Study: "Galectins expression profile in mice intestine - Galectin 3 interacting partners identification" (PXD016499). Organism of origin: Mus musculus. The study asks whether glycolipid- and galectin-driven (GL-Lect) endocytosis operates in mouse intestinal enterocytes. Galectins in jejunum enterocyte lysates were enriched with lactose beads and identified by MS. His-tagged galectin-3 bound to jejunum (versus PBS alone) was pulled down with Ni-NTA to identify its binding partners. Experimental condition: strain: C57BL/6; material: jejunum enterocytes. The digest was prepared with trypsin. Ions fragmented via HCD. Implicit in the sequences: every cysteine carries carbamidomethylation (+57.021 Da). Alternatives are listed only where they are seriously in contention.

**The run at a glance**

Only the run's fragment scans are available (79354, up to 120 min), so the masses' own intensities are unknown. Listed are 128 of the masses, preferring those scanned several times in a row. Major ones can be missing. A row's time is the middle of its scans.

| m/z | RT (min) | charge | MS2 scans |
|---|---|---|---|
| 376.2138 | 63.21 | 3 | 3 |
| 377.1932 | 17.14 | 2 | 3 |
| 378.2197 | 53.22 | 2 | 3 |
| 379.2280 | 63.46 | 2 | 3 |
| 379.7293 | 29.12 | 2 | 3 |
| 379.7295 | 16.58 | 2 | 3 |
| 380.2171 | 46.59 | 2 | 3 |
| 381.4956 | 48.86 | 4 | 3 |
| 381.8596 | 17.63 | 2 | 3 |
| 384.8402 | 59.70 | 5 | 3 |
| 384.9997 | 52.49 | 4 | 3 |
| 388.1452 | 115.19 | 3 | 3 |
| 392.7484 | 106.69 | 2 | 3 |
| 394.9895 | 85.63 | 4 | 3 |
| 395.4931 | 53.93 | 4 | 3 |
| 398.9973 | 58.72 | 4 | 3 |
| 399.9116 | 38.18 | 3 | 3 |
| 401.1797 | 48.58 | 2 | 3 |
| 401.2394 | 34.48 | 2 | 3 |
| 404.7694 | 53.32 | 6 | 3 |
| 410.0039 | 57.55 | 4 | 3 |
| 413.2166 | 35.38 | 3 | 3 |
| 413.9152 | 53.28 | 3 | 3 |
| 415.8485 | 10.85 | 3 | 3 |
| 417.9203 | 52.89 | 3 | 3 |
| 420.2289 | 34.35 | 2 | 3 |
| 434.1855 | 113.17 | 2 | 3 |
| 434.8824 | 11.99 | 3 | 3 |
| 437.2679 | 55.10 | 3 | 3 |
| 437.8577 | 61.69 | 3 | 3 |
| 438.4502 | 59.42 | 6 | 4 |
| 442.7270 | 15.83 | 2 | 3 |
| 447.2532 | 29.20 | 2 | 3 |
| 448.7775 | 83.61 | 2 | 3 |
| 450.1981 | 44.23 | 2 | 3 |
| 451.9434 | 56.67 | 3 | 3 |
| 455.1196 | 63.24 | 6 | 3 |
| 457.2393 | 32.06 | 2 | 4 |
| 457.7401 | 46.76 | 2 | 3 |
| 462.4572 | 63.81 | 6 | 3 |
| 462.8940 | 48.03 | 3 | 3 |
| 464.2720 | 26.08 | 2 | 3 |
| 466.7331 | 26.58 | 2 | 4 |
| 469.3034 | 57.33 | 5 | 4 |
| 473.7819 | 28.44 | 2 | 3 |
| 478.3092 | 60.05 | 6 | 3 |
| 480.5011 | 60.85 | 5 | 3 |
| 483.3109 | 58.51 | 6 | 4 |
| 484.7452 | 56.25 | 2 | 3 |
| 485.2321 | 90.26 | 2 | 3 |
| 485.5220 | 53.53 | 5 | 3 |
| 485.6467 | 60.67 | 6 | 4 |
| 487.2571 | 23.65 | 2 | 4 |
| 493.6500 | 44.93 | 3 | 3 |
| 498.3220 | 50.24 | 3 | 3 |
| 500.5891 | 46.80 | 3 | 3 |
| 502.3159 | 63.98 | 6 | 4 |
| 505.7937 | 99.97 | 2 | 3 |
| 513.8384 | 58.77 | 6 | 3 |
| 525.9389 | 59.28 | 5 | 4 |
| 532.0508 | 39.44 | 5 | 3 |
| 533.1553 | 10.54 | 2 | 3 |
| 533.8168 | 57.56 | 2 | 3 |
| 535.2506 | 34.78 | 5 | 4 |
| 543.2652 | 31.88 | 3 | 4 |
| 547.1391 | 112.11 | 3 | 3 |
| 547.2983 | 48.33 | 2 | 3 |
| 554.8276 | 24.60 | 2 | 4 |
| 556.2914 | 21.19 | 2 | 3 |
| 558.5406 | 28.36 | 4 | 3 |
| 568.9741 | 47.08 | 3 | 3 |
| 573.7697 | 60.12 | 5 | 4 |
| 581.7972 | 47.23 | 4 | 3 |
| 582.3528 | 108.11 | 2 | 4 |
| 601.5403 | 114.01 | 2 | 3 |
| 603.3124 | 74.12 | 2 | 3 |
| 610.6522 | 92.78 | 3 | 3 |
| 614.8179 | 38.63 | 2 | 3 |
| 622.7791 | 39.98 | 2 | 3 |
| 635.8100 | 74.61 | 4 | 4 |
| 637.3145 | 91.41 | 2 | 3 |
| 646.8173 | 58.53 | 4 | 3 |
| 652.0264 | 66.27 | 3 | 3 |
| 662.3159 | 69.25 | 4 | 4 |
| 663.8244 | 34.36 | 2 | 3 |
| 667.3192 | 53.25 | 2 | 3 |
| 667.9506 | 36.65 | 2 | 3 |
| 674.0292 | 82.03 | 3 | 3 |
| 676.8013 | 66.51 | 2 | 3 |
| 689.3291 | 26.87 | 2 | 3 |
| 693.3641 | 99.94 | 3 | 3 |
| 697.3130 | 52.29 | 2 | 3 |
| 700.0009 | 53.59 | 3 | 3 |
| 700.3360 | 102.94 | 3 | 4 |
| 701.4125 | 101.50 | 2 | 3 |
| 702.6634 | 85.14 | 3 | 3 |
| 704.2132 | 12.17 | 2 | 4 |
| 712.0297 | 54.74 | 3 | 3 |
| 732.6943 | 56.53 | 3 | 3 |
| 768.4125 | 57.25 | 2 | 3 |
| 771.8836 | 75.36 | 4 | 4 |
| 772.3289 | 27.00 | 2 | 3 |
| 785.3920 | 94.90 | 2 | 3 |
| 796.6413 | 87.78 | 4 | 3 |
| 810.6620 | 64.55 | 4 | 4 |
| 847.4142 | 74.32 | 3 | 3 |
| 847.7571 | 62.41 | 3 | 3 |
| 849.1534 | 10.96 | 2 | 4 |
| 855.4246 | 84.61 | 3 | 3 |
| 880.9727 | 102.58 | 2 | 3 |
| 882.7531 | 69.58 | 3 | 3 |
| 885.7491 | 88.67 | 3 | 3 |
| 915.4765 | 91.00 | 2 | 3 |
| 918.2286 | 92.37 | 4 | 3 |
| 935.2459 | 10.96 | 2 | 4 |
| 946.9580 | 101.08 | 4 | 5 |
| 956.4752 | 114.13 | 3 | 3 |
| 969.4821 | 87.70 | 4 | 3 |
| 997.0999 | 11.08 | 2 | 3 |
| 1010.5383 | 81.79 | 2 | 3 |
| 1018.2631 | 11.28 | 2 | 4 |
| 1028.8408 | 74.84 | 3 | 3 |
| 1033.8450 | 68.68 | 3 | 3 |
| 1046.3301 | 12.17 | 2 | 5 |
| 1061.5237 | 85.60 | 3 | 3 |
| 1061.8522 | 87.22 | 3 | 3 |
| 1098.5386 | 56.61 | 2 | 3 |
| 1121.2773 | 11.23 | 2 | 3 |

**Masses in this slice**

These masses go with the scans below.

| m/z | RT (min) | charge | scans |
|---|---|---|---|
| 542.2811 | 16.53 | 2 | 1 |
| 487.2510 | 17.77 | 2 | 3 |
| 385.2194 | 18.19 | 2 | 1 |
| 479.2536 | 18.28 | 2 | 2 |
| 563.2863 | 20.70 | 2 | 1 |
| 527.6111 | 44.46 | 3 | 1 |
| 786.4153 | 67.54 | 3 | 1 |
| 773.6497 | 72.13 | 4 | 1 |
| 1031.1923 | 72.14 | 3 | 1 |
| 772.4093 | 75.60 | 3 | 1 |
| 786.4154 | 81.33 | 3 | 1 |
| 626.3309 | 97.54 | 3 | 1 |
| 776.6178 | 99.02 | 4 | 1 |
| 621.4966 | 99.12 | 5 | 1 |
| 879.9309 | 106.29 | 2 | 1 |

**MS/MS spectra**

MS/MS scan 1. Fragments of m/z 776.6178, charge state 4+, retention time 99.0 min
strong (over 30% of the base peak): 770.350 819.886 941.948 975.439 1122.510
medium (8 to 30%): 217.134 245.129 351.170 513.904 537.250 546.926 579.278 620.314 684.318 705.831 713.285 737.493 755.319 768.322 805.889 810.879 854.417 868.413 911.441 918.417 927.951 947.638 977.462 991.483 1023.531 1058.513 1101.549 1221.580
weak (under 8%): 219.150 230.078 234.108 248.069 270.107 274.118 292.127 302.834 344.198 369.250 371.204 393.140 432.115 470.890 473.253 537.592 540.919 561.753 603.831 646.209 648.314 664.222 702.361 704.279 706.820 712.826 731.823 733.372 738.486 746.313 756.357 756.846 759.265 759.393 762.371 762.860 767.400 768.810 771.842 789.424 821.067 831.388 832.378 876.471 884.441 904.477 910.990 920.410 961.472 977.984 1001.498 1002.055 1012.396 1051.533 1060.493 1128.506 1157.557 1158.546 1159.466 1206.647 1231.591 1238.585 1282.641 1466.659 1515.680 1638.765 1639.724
Top candidate: DVRPPHVNADHGDEVPFVFGSFFWGM(ox)K, confident
Identified fragments:
819.89,b15++
770.35,b14++
941.95,b17++
975.44,y8
1122.51,y9
911.44,y8-CH4SO
991.48,b18++
1058.51,y9-CH4SO
513.90,b14+++
546.93,b15+++
684.32,y5
705.83,b13++
245.13,int PF
217.13,int PF-CO
537.25,y4
351.17,y3
918.42,y7
868.41,b16++
854.42,y7-CH4SO
579.28,b16+++
810.88,b15-H2O++
1101.55,b10
1221.58,y10
831.39,y6
473.25,y4-CH4SO
344.20,int VPF
371.20,b3
470.89,b13+++
1638.77,b15
561.75,y9++
648.31,b12++
274.12,int FGS-H2O
292.13,int FGS

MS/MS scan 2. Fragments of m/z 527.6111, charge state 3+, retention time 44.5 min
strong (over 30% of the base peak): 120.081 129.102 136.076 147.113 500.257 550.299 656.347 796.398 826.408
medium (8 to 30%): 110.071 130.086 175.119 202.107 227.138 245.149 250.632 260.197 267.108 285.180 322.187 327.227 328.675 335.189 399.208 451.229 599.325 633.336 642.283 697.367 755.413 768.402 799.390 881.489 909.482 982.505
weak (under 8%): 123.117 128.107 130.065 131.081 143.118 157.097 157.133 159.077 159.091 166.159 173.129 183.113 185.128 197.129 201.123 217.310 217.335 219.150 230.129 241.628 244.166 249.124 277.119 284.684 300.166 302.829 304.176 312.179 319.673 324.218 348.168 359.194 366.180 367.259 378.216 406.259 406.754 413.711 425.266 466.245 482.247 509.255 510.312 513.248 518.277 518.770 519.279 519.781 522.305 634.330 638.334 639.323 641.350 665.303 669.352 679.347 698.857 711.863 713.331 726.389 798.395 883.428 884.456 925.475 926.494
Top candidate: AIHEVFEVGVTSHR, confident
Identified fragments:
656.35,y6
500.26,y4
129.10,int VG-CO
826.41,b7
120.08,imm. F
550.30,b5
451.23,b4
175.12,y1
399.21,y3
110.07,imm. H
697.37,b6
599.33,y5
755.41,y7
322.19,b3
982.51,b9
250.63,y4++
267.11,int HE
328.68,y6++
201.12,int VT
157.13,a2
639.32,y6-NH3
277.12,int FE
884.46,y8
312.18,y2
638.33,y6-H2O
522.31,a5
157.10,int VG
413.71,b7++
366.18,int HEV
513.25,int HEVF
698.86,y12++
173.13,int VT-CO
304.18,b3-H2O
300.17,y5++
925.48,b8
183.11,int VT-H2O
378.22,y7++
241.63,y4-H2O++
348.17,int HEV-H2O
482.25,y4-H2O
249.12,int FE-CO
319.67,y6-H2O++
185.13,b2

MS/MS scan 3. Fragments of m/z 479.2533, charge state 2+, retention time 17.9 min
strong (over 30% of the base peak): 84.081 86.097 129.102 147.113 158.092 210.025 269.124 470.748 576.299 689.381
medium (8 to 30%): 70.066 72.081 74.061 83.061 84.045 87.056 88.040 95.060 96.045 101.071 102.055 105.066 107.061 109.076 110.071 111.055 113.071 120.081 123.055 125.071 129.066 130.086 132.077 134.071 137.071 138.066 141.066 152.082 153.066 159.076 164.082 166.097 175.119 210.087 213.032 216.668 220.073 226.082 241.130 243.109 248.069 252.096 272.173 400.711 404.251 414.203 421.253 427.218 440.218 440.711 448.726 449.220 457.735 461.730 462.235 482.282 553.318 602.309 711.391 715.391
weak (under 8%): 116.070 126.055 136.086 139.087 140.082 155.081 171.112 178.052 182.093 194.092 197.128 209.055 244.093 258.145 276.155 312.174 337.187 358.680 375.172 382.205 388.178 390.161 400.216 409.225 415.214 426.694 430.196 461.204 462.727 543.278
Top candidate: (+26)-NQIGDKEK, probable
Identified fragments:
269.12,b2
129.10,y1-H2O
576.30,y5
86.10,imm. L/I
147.11,y1
84.08,imm. K-NH3
689.38,y6
130.09,y1-NH3
101.07,imm. Q
113.07,a1
241.13,a2
400.71,y7-NH3++
141.07,b1
84.05,imm. E-H2O
87.06,imm. N
102.06,imm. E
404.25,y3
88.04,imm. D
252.10,b2-NH3
400.22,y7-H2O++
258.15,y2-H2O
430.20,int GDKE
382.21,b3
276.16,y2
409.23,y7++

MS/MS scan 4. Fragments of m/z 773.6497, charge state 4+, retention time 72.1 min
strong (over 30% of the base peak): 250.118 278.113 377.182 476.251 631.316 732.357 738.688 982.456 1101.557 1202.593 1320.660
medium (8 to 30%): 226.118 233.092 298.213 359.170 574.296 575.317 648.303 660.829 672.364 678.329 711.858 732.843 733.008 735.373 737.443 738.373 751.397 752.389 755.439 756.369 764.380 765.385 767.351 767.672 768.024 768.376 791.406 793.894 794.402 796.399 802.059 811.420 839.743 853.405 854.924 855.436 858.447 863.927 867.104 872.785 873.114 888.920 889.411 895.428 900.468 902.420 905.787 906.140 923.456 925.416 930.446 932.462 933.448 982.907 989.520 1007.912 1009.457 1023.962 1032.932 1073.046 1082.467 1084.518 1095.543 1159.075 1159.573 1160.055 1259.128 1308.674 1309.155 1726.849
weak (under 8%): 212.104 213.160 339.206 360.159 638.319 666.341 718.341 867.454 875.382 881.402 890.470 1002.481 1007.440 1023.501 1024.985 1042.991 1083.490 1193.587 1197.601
Top candidate: NYVVVLSDGPALHPAHTPQISYTGPSASGR, probable
Identified fragments:
250.12,a2
377.18,b3
278.11,b2
982.46,y10
732.36,y8
1202.59,y24++
631.32,y7
1101.56,y22++
1320.66,y13
476.25,b4
895.43,y9
660.83,y13++
863.93,y17++
1095.54,y11
932.46,y18++
574.30,y6
1159.57,y23++ M+1
1259.13,y25++
873.11,y26+++ M+1
226.12,int PQ
839.74,y25+++
298.21,int VVV
923.46,y18-H2O++
1073.05,y21++
1726.85,y17
1159.08,y23++
854.92,y17-H2O++
575.32,b5
1308.67,y26++
359.17,b3-H2O
802.06,y24+++
930.45,b9-NH3
872.79,y26+++
905.79,y27+++
360.16,b3-NH3
1193.59,y24-H2O++
666.34,b19+++
890.47,b8
213.16,int VL
339.21,int PQI

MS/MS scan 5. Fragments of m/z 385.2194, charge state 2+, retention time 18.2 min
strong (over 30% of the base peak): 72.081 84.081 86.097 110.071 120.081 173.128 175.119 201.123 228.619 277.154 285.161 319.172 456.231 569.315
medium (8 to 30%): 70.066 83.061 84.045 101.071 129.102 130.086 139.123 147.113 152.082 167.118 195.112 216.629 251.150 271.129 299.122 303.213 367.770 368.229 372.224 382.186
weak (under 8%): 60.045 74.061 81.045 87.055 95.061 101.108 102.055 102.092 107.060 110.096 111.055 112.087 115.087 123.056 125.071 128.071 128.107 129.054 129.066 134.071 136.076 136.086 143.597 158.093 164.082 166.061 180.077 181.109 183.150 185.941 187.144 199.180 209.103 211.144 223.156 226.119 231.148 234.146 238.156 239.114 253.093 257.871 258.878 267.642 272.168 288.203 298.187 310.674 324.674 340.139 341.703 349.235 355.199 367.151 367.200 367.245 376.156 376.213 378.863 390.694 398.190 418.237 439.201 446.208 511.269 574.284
Top candidate: SIIHGSR, probable
Identified fragments:
173.13,a2
175.12,y1
228.62,y4++
110.07,imm. H
86.10,imm. L/I
456.23,y4
319.17,y3
201.12,b2
285.16,y5++
569.32,y5
251.15,int IH
341.70,y6++
158.09,y1-NH3
112.09,imm. R-NH3
60.05,a1
439.20,y4-NH3
376.21,prec-H2O++
223.16,int IH-CO

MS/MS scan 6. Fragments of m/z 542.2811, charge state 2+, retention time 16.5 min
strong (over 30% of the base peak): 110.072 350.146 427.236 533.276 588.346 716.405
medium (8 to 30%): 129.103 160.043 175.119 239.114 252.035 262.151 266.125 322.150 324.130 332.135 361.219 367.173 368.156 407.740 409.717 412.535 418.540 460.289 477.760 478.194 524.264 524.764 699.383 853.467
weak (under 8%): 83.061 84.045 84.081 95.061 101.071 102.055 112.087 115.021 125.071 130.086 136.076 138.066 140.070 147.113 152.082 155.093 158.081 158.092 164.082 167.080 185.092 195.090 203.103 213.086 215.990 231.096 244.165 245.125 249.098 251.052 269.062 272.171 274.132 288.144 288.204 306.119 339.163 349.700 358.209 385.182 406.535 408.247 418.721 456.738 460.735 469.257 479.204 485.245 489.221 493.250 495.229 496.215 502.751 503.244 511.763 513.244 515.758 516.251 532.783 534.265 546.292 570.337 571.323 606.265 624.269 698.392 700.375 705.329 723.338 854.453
Top candidate: ETHQQVVSR, confident
Identified fragments:
427.24,y7++
533.28,prec-H2O++
716.41,y6
110.07,imm. H
588.35,y5
350.15,b3-H2O
361.22,y3
175.12,y1
460.29,y4
477.76,y8++
262.15,y2
368.16,b3
266.13,int HQ
239.11,int TH
853.47,y7
367.17,int THQ
699.38,y6-NH3
496.22,b4
606.27,b5-H2O
203.10,a2
245.13,y2-NH3
418.72,y7-NH3++
571.32,y5-NH3
705.33,b6-H2O
349.70,y6-H2O++
698.39,y6-H2O
624.27,b5
495.23,int THQQ
213.09,b2-H2O
723.34,b6
102.06,a1
112.09,imm. R-NH3
570.34,y5-H2O
493.25,int HQQV
158.09,y1-NH3
231.10,b2
101.07,imm. Q
84.05,imm. E-H2O

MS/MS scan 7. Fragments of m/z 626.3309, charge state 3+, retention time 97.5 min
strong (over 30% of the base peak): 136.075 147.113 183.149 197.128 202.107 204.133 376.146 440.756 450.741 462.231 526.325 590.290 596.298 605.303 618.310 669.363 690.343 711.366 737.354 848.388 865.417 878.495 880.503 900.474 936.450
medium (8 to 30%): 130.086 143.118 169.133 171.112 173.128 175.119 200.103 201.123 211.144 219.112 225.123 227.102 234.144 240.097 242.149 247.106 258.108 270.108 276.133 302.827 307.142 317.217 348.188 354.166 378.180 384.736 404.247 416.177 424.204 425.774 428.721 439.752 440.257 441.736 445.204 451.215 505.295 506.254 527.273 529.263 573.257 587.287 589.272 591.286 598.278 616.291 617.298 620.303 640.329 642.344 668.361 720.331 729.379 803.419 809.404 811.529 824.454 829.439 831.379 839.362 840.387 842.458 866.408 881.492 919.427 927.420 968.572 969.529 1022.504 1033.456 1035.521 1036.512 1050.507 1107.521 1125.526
Top candidate: ASEQILSLVAQFQNNSK, confident
Identified fragments:
737.35,y6
936.45,y8
590.29,y5
711.37,b7-H2O
147.11,y1
865.42,y7
462.23,y4
848.39,y7-NH3
529.26,b5
824.45,b8-H2O
573.26,y5-NH3
729.38,b7
416.18,b4
919.43,y8-NH3
1035.52,y9
130.09,y1-NH3
424.20,y7-H2O++
842.46,b8
445.20,y4-NH3
270.11,b3-H2O
720.33,y6-NH3
642.34,b6
348.19,y3
234.14,y2

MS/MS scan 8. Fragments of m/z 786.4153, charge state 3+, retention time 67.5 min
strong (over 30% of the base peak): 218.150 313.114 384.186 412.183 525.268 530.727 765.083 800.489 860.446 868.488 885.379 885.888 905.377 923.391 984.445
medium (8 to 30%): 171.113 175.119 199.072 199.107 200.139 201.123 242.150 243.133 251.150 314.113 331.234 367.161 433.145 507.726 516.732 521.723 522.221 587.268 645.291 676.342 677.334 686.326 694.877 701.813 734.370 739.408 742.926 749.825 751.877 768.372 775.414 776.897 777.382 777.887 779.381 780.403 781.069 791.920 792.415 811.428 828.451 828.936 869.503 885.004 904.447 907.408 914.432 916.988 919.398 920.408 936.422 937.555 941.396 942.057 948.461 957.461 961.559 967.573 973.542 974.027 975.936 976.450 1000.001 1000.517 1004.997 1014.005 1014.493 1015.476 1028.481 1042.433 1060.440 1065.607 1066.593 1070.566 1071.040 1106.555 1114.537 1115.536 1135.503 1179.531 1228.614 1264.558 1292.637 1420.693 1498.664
Top candidate: (+26)-DGNVLLHEM(ox)QIQHPTASLIAK, likely
Identified fragments:
313.11,b3
800.49,y8
412.18,b4
218.15,y2
860.45,y15++
765.08,prec-CH4SO+++
525.27,b5
384.19,a4
916.99,y16++
1005.00,b18-H2O++
973.54,y17++
937.56,y9
828.45,y15-CH4SO++
1420.69,b12
948.46,b17-H2O++
199.07,b2
1179.53,b10
779.38,b13++
1014.01,b18++
957.46,b17++
1292.64,b11
792.42,y14++ M+1
780.40,prec-H2O+++
791.92,y14++
904.45,b8
775.41,b7
1065.61,y10
331.23,y3
200.14,y2-H2O
201.12,y2-NH3

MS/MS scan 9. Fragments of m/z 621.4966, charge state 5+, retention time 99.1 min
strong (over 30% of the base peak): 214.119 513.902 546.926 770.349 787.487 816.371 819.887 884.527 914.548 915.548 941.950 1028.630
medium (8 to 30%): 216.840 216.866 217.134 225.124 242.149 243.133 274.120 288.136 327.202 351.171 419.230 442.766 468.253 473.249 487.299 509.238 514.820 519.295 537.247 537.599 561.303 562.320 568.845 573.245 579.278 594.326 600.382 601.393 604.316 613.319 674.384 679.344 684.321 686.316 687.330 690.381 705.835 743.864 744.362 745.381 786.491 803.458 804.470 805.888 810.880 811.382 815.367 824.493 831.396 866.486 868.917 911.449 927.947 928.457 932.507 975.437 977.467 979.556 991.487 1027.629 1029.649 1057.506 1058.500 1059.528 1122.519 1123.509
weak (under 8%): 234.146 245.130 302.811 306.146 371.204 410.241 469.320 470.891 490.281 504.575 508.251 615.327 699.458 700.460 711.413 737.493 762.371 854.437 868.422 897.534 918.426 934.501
The same neutral mass as scan 1, at another charge and at about the same time. The peaks in common include scan 1's b18++, y3, y4, y5, y6, y7, y8 and y9.
Top candidate: DVRPPHVNADHGDEVPFVFGSFFWGM(ox)K, confident
Identified fragments:
819.89,b15++
941.95,b17++
770.35,b14++
513.90,b14+++
546.93,b15+++
975.44,y8
537.25,y4
684.32,y5
911.45,y8-CH4SO
579.28,b16+++
473.25,y4-CH4SO
351.17,y3
705.84,b13++
868.92,b16++ M+1
811.38,b15-NH3++
991.49,b18++
1122.52,y9
468.25,b4
810.88,b15-H2O++
831.40,y6
918.43,y7
470.89,b13+++
868.42,b16++
371.20,b3

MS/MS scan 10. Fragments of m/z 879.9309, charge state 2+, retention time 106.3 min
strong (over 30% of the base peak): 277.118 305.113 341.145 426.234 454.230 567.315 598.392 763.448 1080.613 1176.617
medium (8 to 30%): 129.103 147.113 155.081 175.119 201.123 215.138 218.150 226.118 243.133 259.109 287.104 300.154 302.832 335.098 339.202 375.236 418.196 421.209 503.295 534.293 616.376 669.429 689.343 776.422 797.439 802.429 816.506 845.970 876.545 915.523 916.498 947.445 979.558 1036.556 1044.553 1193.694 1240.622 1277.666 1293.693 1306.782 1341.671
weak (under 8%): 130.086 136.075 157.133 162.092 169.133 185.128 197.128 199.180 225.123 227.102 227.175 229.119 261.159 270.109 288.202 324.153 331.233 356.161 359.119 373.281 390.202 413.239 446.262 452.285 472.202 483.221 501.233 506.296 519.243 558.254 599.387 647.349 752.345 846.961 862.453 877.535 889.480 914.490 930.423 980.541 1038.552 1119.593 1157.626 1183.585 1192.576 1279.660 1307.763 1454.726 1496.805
Top candidate: (ac)-DFLTGM(ox)CLFLQSLR, likely
Identified fragments:
277.12,a2
305.11,b2
1176.62,y10-CH4SO
763.45,y6
1277.67,y11-CH4SO
375.24,y3
1036.56,y8
1341.67,y11
1240.62,y10
616.38,y5
503.30,y4
287.10,b2-H2O
175.12,y1
876.55,y7
418.20,b3
519.24,b4
1183.59,y9
501.23,b4-H2O
558.25,b5-H2O
288.20,y2
1454.73,y12
390.20,a3
1192.58,b10-CH4SO
1119.59,y9-CH4SO

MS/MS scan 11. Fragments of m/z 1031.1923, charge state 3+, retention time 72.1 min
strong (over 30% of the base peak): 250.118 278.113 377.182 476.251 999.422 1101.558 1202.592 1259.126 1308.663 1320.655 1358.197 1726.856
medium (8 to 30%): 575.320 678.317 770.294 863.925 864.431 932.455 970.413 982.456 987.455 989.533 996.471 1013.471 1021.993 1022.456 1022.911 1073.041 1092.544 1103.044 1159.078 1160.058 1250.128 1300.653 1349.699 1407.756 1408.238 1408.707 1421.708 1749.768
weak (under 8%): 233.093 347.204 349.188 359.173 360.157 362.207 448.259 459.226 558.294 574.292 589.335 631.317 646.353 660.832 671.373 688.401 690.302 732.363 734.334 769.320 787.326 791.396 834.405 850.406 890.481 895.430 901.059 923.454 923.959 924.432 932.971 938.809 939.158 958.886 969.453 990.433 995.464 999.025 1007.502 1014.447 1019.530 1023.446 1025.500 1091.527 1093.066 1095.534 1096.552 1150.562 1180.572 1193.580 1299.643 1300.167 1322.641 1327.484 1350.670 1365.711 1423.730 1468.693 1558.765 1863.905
The same neutral mass as scan 4, in a different charge state and at about the same time. The peaks in common include scan 4's y17++, y18++, y21++, y22++, y23++, y24++, y25++ and y26++.
Top candidate: NYVVVLSDGPALHPAHTPQISYTGPSASGR, confident
Identified fragments:
377.18,b3
1202.59,y24++
1101.56,y22++
1259.13,y25++
476.25,b4
1308.66,y26++
278.11,b2
1358.20,y27++
1726.86,y17
250.12,a2
1320.66,y13
575.32,b5
1159.08,y23++
1073.04,y21++
982.46,y10
864.43,y17++ M+1
1407.76,y28++
863.93,y17++
1421.71,y14
932.46,y18++
1349.70,y27-NH3++
1092.54,y22-H2O++
1250.13,y25-H2O++
1193.58,y24-H2O++
631.32,y7
459.23,b4-NH3
349.19,a3
688.40,b6
1558.77,y15
732.36,y8
1025.50,prec-NH3+++
999.03,b19++
895.43,y9
360.16,b3-NH3
923.96,y18-NH3++
1863.91,y18
1300.17,y26-NH3++
1095.53,y11
671.37,b6-NH3
558.29,b5-NH3
1365.71,b13
1299.64,b25-NH3++
660.83,y13++
359.17,b3-H2O
448.26,a4
574.29,y6
1150.56,y23-NH3++
362.21,int YVV
923.45,y18-H2O++

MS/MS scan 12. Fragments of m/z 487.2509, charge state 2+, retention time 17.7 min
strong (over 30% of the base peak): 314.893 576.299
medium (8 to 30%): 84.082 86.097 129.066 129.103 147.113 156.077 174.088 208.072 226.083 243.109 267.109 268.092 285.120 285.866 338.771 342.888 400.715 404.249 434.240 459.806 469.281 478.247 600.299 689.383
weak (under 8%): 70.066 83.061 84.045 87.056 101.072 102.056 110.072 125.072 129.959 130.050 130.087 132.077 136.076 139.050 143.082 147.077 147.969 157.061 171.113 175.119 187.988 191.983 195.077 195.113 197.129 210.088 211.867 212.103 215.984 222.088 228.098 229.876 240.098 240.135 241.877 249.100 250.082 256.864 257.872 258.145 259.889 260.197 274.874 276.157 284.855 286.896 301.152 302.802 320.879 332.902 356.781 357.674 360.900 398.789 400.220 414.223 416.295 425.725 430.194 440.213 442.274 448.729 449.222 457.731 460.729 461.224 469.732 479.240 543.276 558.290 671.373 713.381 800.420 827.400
Relative to scan 3, the neutral mass is about 16.00 Da heavier. Recurring here: that scan's y1, y2, y3, y5 and y6. Moved by the same mass: scan 3's b1 to 157.06, b2 to 285.12.
Top candidate: (ac)-NQIGDKEK, probable
Identified fragments:
576.30,y5
689.38,y6
267.11,b2-H2O
285.12,b2
478.25,prec-H2O++
129.10,y1-H2O
86.10,imm. L/I
147.11,y1
268.09,b2-NH3
400.72,y7-NH3++
84.08,imm. K-NH3
404.25,y3
129.07,a1
130.09,y1-NH3
258.15,y2-H2O
276.16,y2
87.06,imm. N
101.07,imm. Q
400.22,y7-H2O++
84.05,imm. E-H2O
157.06,b1
301.15,int GDK
671.37,y6-H2O
558.29,y5-H2O
430.19,int GDKE
102.06,imm. E
800.42,y7-NH3
827.40,b7

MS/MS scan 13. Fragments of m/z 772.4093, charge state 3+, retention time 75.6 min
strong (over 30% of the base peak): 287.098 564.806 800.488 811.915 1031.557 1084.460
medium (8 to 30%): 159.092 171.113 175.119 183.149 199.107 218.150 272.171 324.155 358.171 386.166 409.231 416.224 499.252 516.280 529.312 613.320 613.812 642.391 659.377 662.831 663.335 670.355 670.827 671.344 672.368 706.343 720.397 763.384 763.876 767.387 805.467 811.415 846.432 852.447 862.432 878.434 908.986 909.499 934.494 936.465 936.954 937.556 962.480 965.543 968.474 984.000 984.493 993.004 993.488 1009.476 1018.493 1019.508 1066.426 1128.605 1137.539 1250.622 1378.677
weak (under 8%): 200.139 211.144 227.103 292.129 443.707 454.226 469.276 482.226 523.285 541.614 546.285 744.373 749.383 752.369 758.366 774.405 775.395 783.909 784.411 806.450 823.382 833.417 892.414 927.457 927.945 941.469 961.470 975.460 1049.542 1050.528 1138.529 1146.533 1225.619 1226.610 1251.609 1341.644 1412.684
Top candidate: DGNVLLHEMQIQHPTASLIAK, likely; alternatively DGNVLLHEMQIQHPTASIIAK, unlikely
Identified fragments, taking the likeliest candidate:
800.49,y8
287.10,b3
852.45,y15++
218.15,y2
386.17,b4
908.99,y16++
1378.68,b12
1137.54,b10
984.49,b18-NH3++
937.56,y9
965.54,y17++
358.17,a4
1250.62,b11
499.25,b5
936.47,b17++
878.43,b8
984.00,b18-H2O++
1009.48,b9
993.00,b18++
927.46,b17-H2O++
469.28,y9++
775.40,y14-NH3++
758.37,b13++
784.41,y14++ M+1
927.95,b17-NH3++
749.38,b7
482.23,b5-NH3
200.14,y2-H2O
783.91,y14++
1049.54,b19++

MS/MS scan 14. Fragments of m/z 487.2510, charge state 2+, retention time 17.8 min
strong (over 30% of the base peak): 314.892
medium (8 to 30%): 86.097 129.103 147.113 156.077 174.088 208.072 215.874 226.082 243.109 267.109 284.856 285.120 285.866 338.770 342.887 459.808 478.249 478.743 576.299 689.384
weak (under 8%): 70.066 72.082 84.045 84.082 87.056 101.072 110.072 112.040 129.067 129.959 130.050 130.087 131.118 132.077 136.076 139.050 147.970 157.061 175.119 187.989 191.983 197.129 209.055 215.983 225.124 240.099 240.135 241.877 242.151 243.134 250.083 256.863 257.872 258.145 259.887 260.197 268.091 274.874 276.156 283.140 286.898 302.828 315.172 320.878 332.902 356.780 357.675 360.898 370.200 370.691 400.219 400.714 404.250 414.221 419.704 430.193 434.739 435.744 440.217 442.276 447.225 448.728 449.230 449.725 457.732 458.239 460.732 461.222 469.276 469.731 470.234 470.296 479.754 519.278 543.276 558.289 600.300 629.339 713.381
Same precursor as scan 12 and at about the same time. The peaks in common include that scan's b1, b2, y1, y2, y3, y5 and y6.
Top candidate: (ac)-NQIGDKEK, probable
Identified fragments:
576.30,y5
689.38,y6
129.10,y1-H2O
86.10,imm. L/I
267.11,b2-H2O
285.12,b2
147.11,y1
478.74,prec-NH3++
478.25,prec-H2O++
268.09,b2-NH3
404.25,y3
130.09,y1-NH3
400.71,y7-NH3++
129.07,a1
84.08,imm. K-NH3
276.16,y2
157.06,b1
101.07,imm. Q
400.22,y7-H2O++
258.15,y2-H2O
87.06,imm. N
430.19,int GDKE
519.28,y4
558.29,y5-H2O
84.05,imm. E-H2O

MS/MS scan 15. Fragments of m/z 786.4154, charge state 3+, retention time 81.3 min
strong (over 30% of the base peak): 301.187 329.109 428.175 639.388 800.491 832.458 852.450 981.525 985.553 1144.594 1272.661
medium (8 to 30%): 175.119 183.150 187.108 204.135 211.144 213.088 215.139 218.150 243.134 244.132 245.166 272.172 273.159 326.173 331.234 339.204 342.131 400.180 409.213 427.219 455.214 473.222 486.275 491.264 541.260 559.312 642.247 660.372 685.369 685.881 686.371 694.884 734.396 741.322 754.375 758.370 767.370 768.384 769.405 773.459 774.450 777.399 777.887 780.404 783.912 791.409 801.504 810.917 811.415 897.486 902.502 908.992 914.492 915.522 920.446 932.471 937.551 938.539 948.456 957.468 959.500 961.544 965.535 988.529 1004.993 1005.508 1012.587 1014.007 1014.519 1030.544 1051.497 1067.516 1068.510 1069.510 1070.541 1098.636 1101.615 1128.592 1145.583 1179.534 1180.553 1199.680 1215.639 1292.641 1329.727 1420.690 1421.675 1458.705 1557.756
Top candidate: (ac)-DGNVLLHEMQIQHPTASLIAK, likely
Identified fragments:
800.49,y8
329.11,b3
428.18,b4
852.45,y15++
218.15,y2
965.54,y17++
908.99,y16++
1420.69,b12
541.26,b5
1179.53,b10
1005.51,b18-NH3++
937.55,y9
780.40,prec-H2O+++
1004.99,b18-H2O++
1070.54,b19++
1292.64,b11
957.47,b17++
783.91,y14++
920.45,b8
400.18,a4
948.46,b17-H2O++
331.23,y3
1051.50,b9
1014.01,b18++
791.41,b7
1557.76,b13

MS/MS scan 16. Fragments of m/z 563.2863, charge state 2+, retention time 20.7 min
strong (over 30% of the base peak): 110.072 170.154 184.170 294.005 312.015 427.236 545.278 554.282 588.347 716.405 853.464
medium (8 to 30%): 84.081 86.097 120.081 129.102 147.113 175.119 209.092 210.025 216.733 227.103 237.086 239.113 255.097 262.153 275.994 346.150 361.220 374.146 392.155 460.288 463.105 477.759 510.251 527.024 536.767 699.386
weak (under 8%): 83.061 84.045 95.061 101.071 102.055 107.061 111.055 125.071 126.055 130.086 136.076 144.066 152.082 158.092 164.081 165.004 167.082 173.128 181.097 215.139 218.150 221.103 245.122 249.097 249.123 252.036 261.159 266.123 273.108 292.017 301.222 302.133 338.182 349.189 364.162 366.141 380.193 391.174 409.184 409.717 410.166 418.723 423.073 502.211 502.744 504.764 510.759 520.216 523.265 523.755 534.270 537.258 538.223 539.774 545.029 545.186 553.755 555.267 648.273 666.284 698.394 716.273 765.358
Compared with scan 6, the neutral mass is about 42.01 Da heavier. Recurring here: scan 6's y2, y3, y4, y5, y6, y7, y7++ and y8++. Moved by the same mass: that scan's b2 to 273.11, b3 to 410.17, b4 to 538.22, b5 to 666.28, b6 to 765.36.
Top candidate: (ac)-ETHQQVVSR, likely
Identified fragments:
554.28,prec-H2O++
716.41,y6
427.24,y7++
588.35,y5
110.07,imm. H
853.46,y7
175.12,y1
477.76,y8++
255.10,b2-H2O
460.29,y4
361.22,y3
262.15,y2
392.16,b3-H2O
699.39,y6-NH3
410.17,b3
520.22,b4-H2O
144.07,a1
102.06,imm. E
84.05,imm. E-H2O
666.28,b5
158.09,y1-NH3
273.11,b2
648.27,b5-H2O
101.07,imm. Q
538.22,b4
765.36,b6
418.72,y7-NH3++
245.12,y2-NH3
698.39,y6-H2O

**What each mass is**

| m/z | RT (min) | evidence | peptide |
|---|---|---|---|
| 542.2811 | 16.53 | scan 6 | ETHQQVVSR |
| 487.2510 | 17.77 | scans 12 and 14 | (ac)-NQIGDKEK |
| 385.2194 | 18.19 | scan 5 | SIIHGSR |
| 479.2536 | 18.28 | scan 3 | (+26)-NQIGDKEK |
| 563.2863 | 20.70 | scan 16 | (ac)-ETHQQVVSR (uncertain) |
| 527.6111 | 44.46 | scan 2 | AIHEVFEVGVTSHR |
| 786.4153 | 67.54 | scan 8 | (+26)-DGNVLLHEM(ox)QIQHPTASLIAK (uncertain) |
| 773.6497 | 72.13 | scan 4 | NYVVVLSDGPALHPAHTPQISYTGPSASGR |
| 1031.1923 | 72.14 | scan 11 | NYVVVLSDGPALHPAHTPQISYTGPSASGR |
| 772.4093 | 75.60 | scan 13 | DGNVLLHEMQIQHPTASLIAK (I or L uncertain) |
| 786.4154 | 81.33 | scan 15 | (ac)-DGNVLLHEMQIQHPTASLIAK (uncertain) |
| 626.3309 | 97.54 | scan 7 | ASEQILSLVAQFQNNSK |
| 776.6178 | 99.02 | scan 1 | DVRPPHVNADHGDEVPFVFGSFFWGM(ox)K |
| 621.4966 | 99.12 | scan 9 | DVRPPHVNADHGDEVPFVFGSFFWGM(ox)K |
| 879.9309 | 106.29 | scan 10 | (ac)-DFLTGM(ox)CLFLQSLR (uncertain) |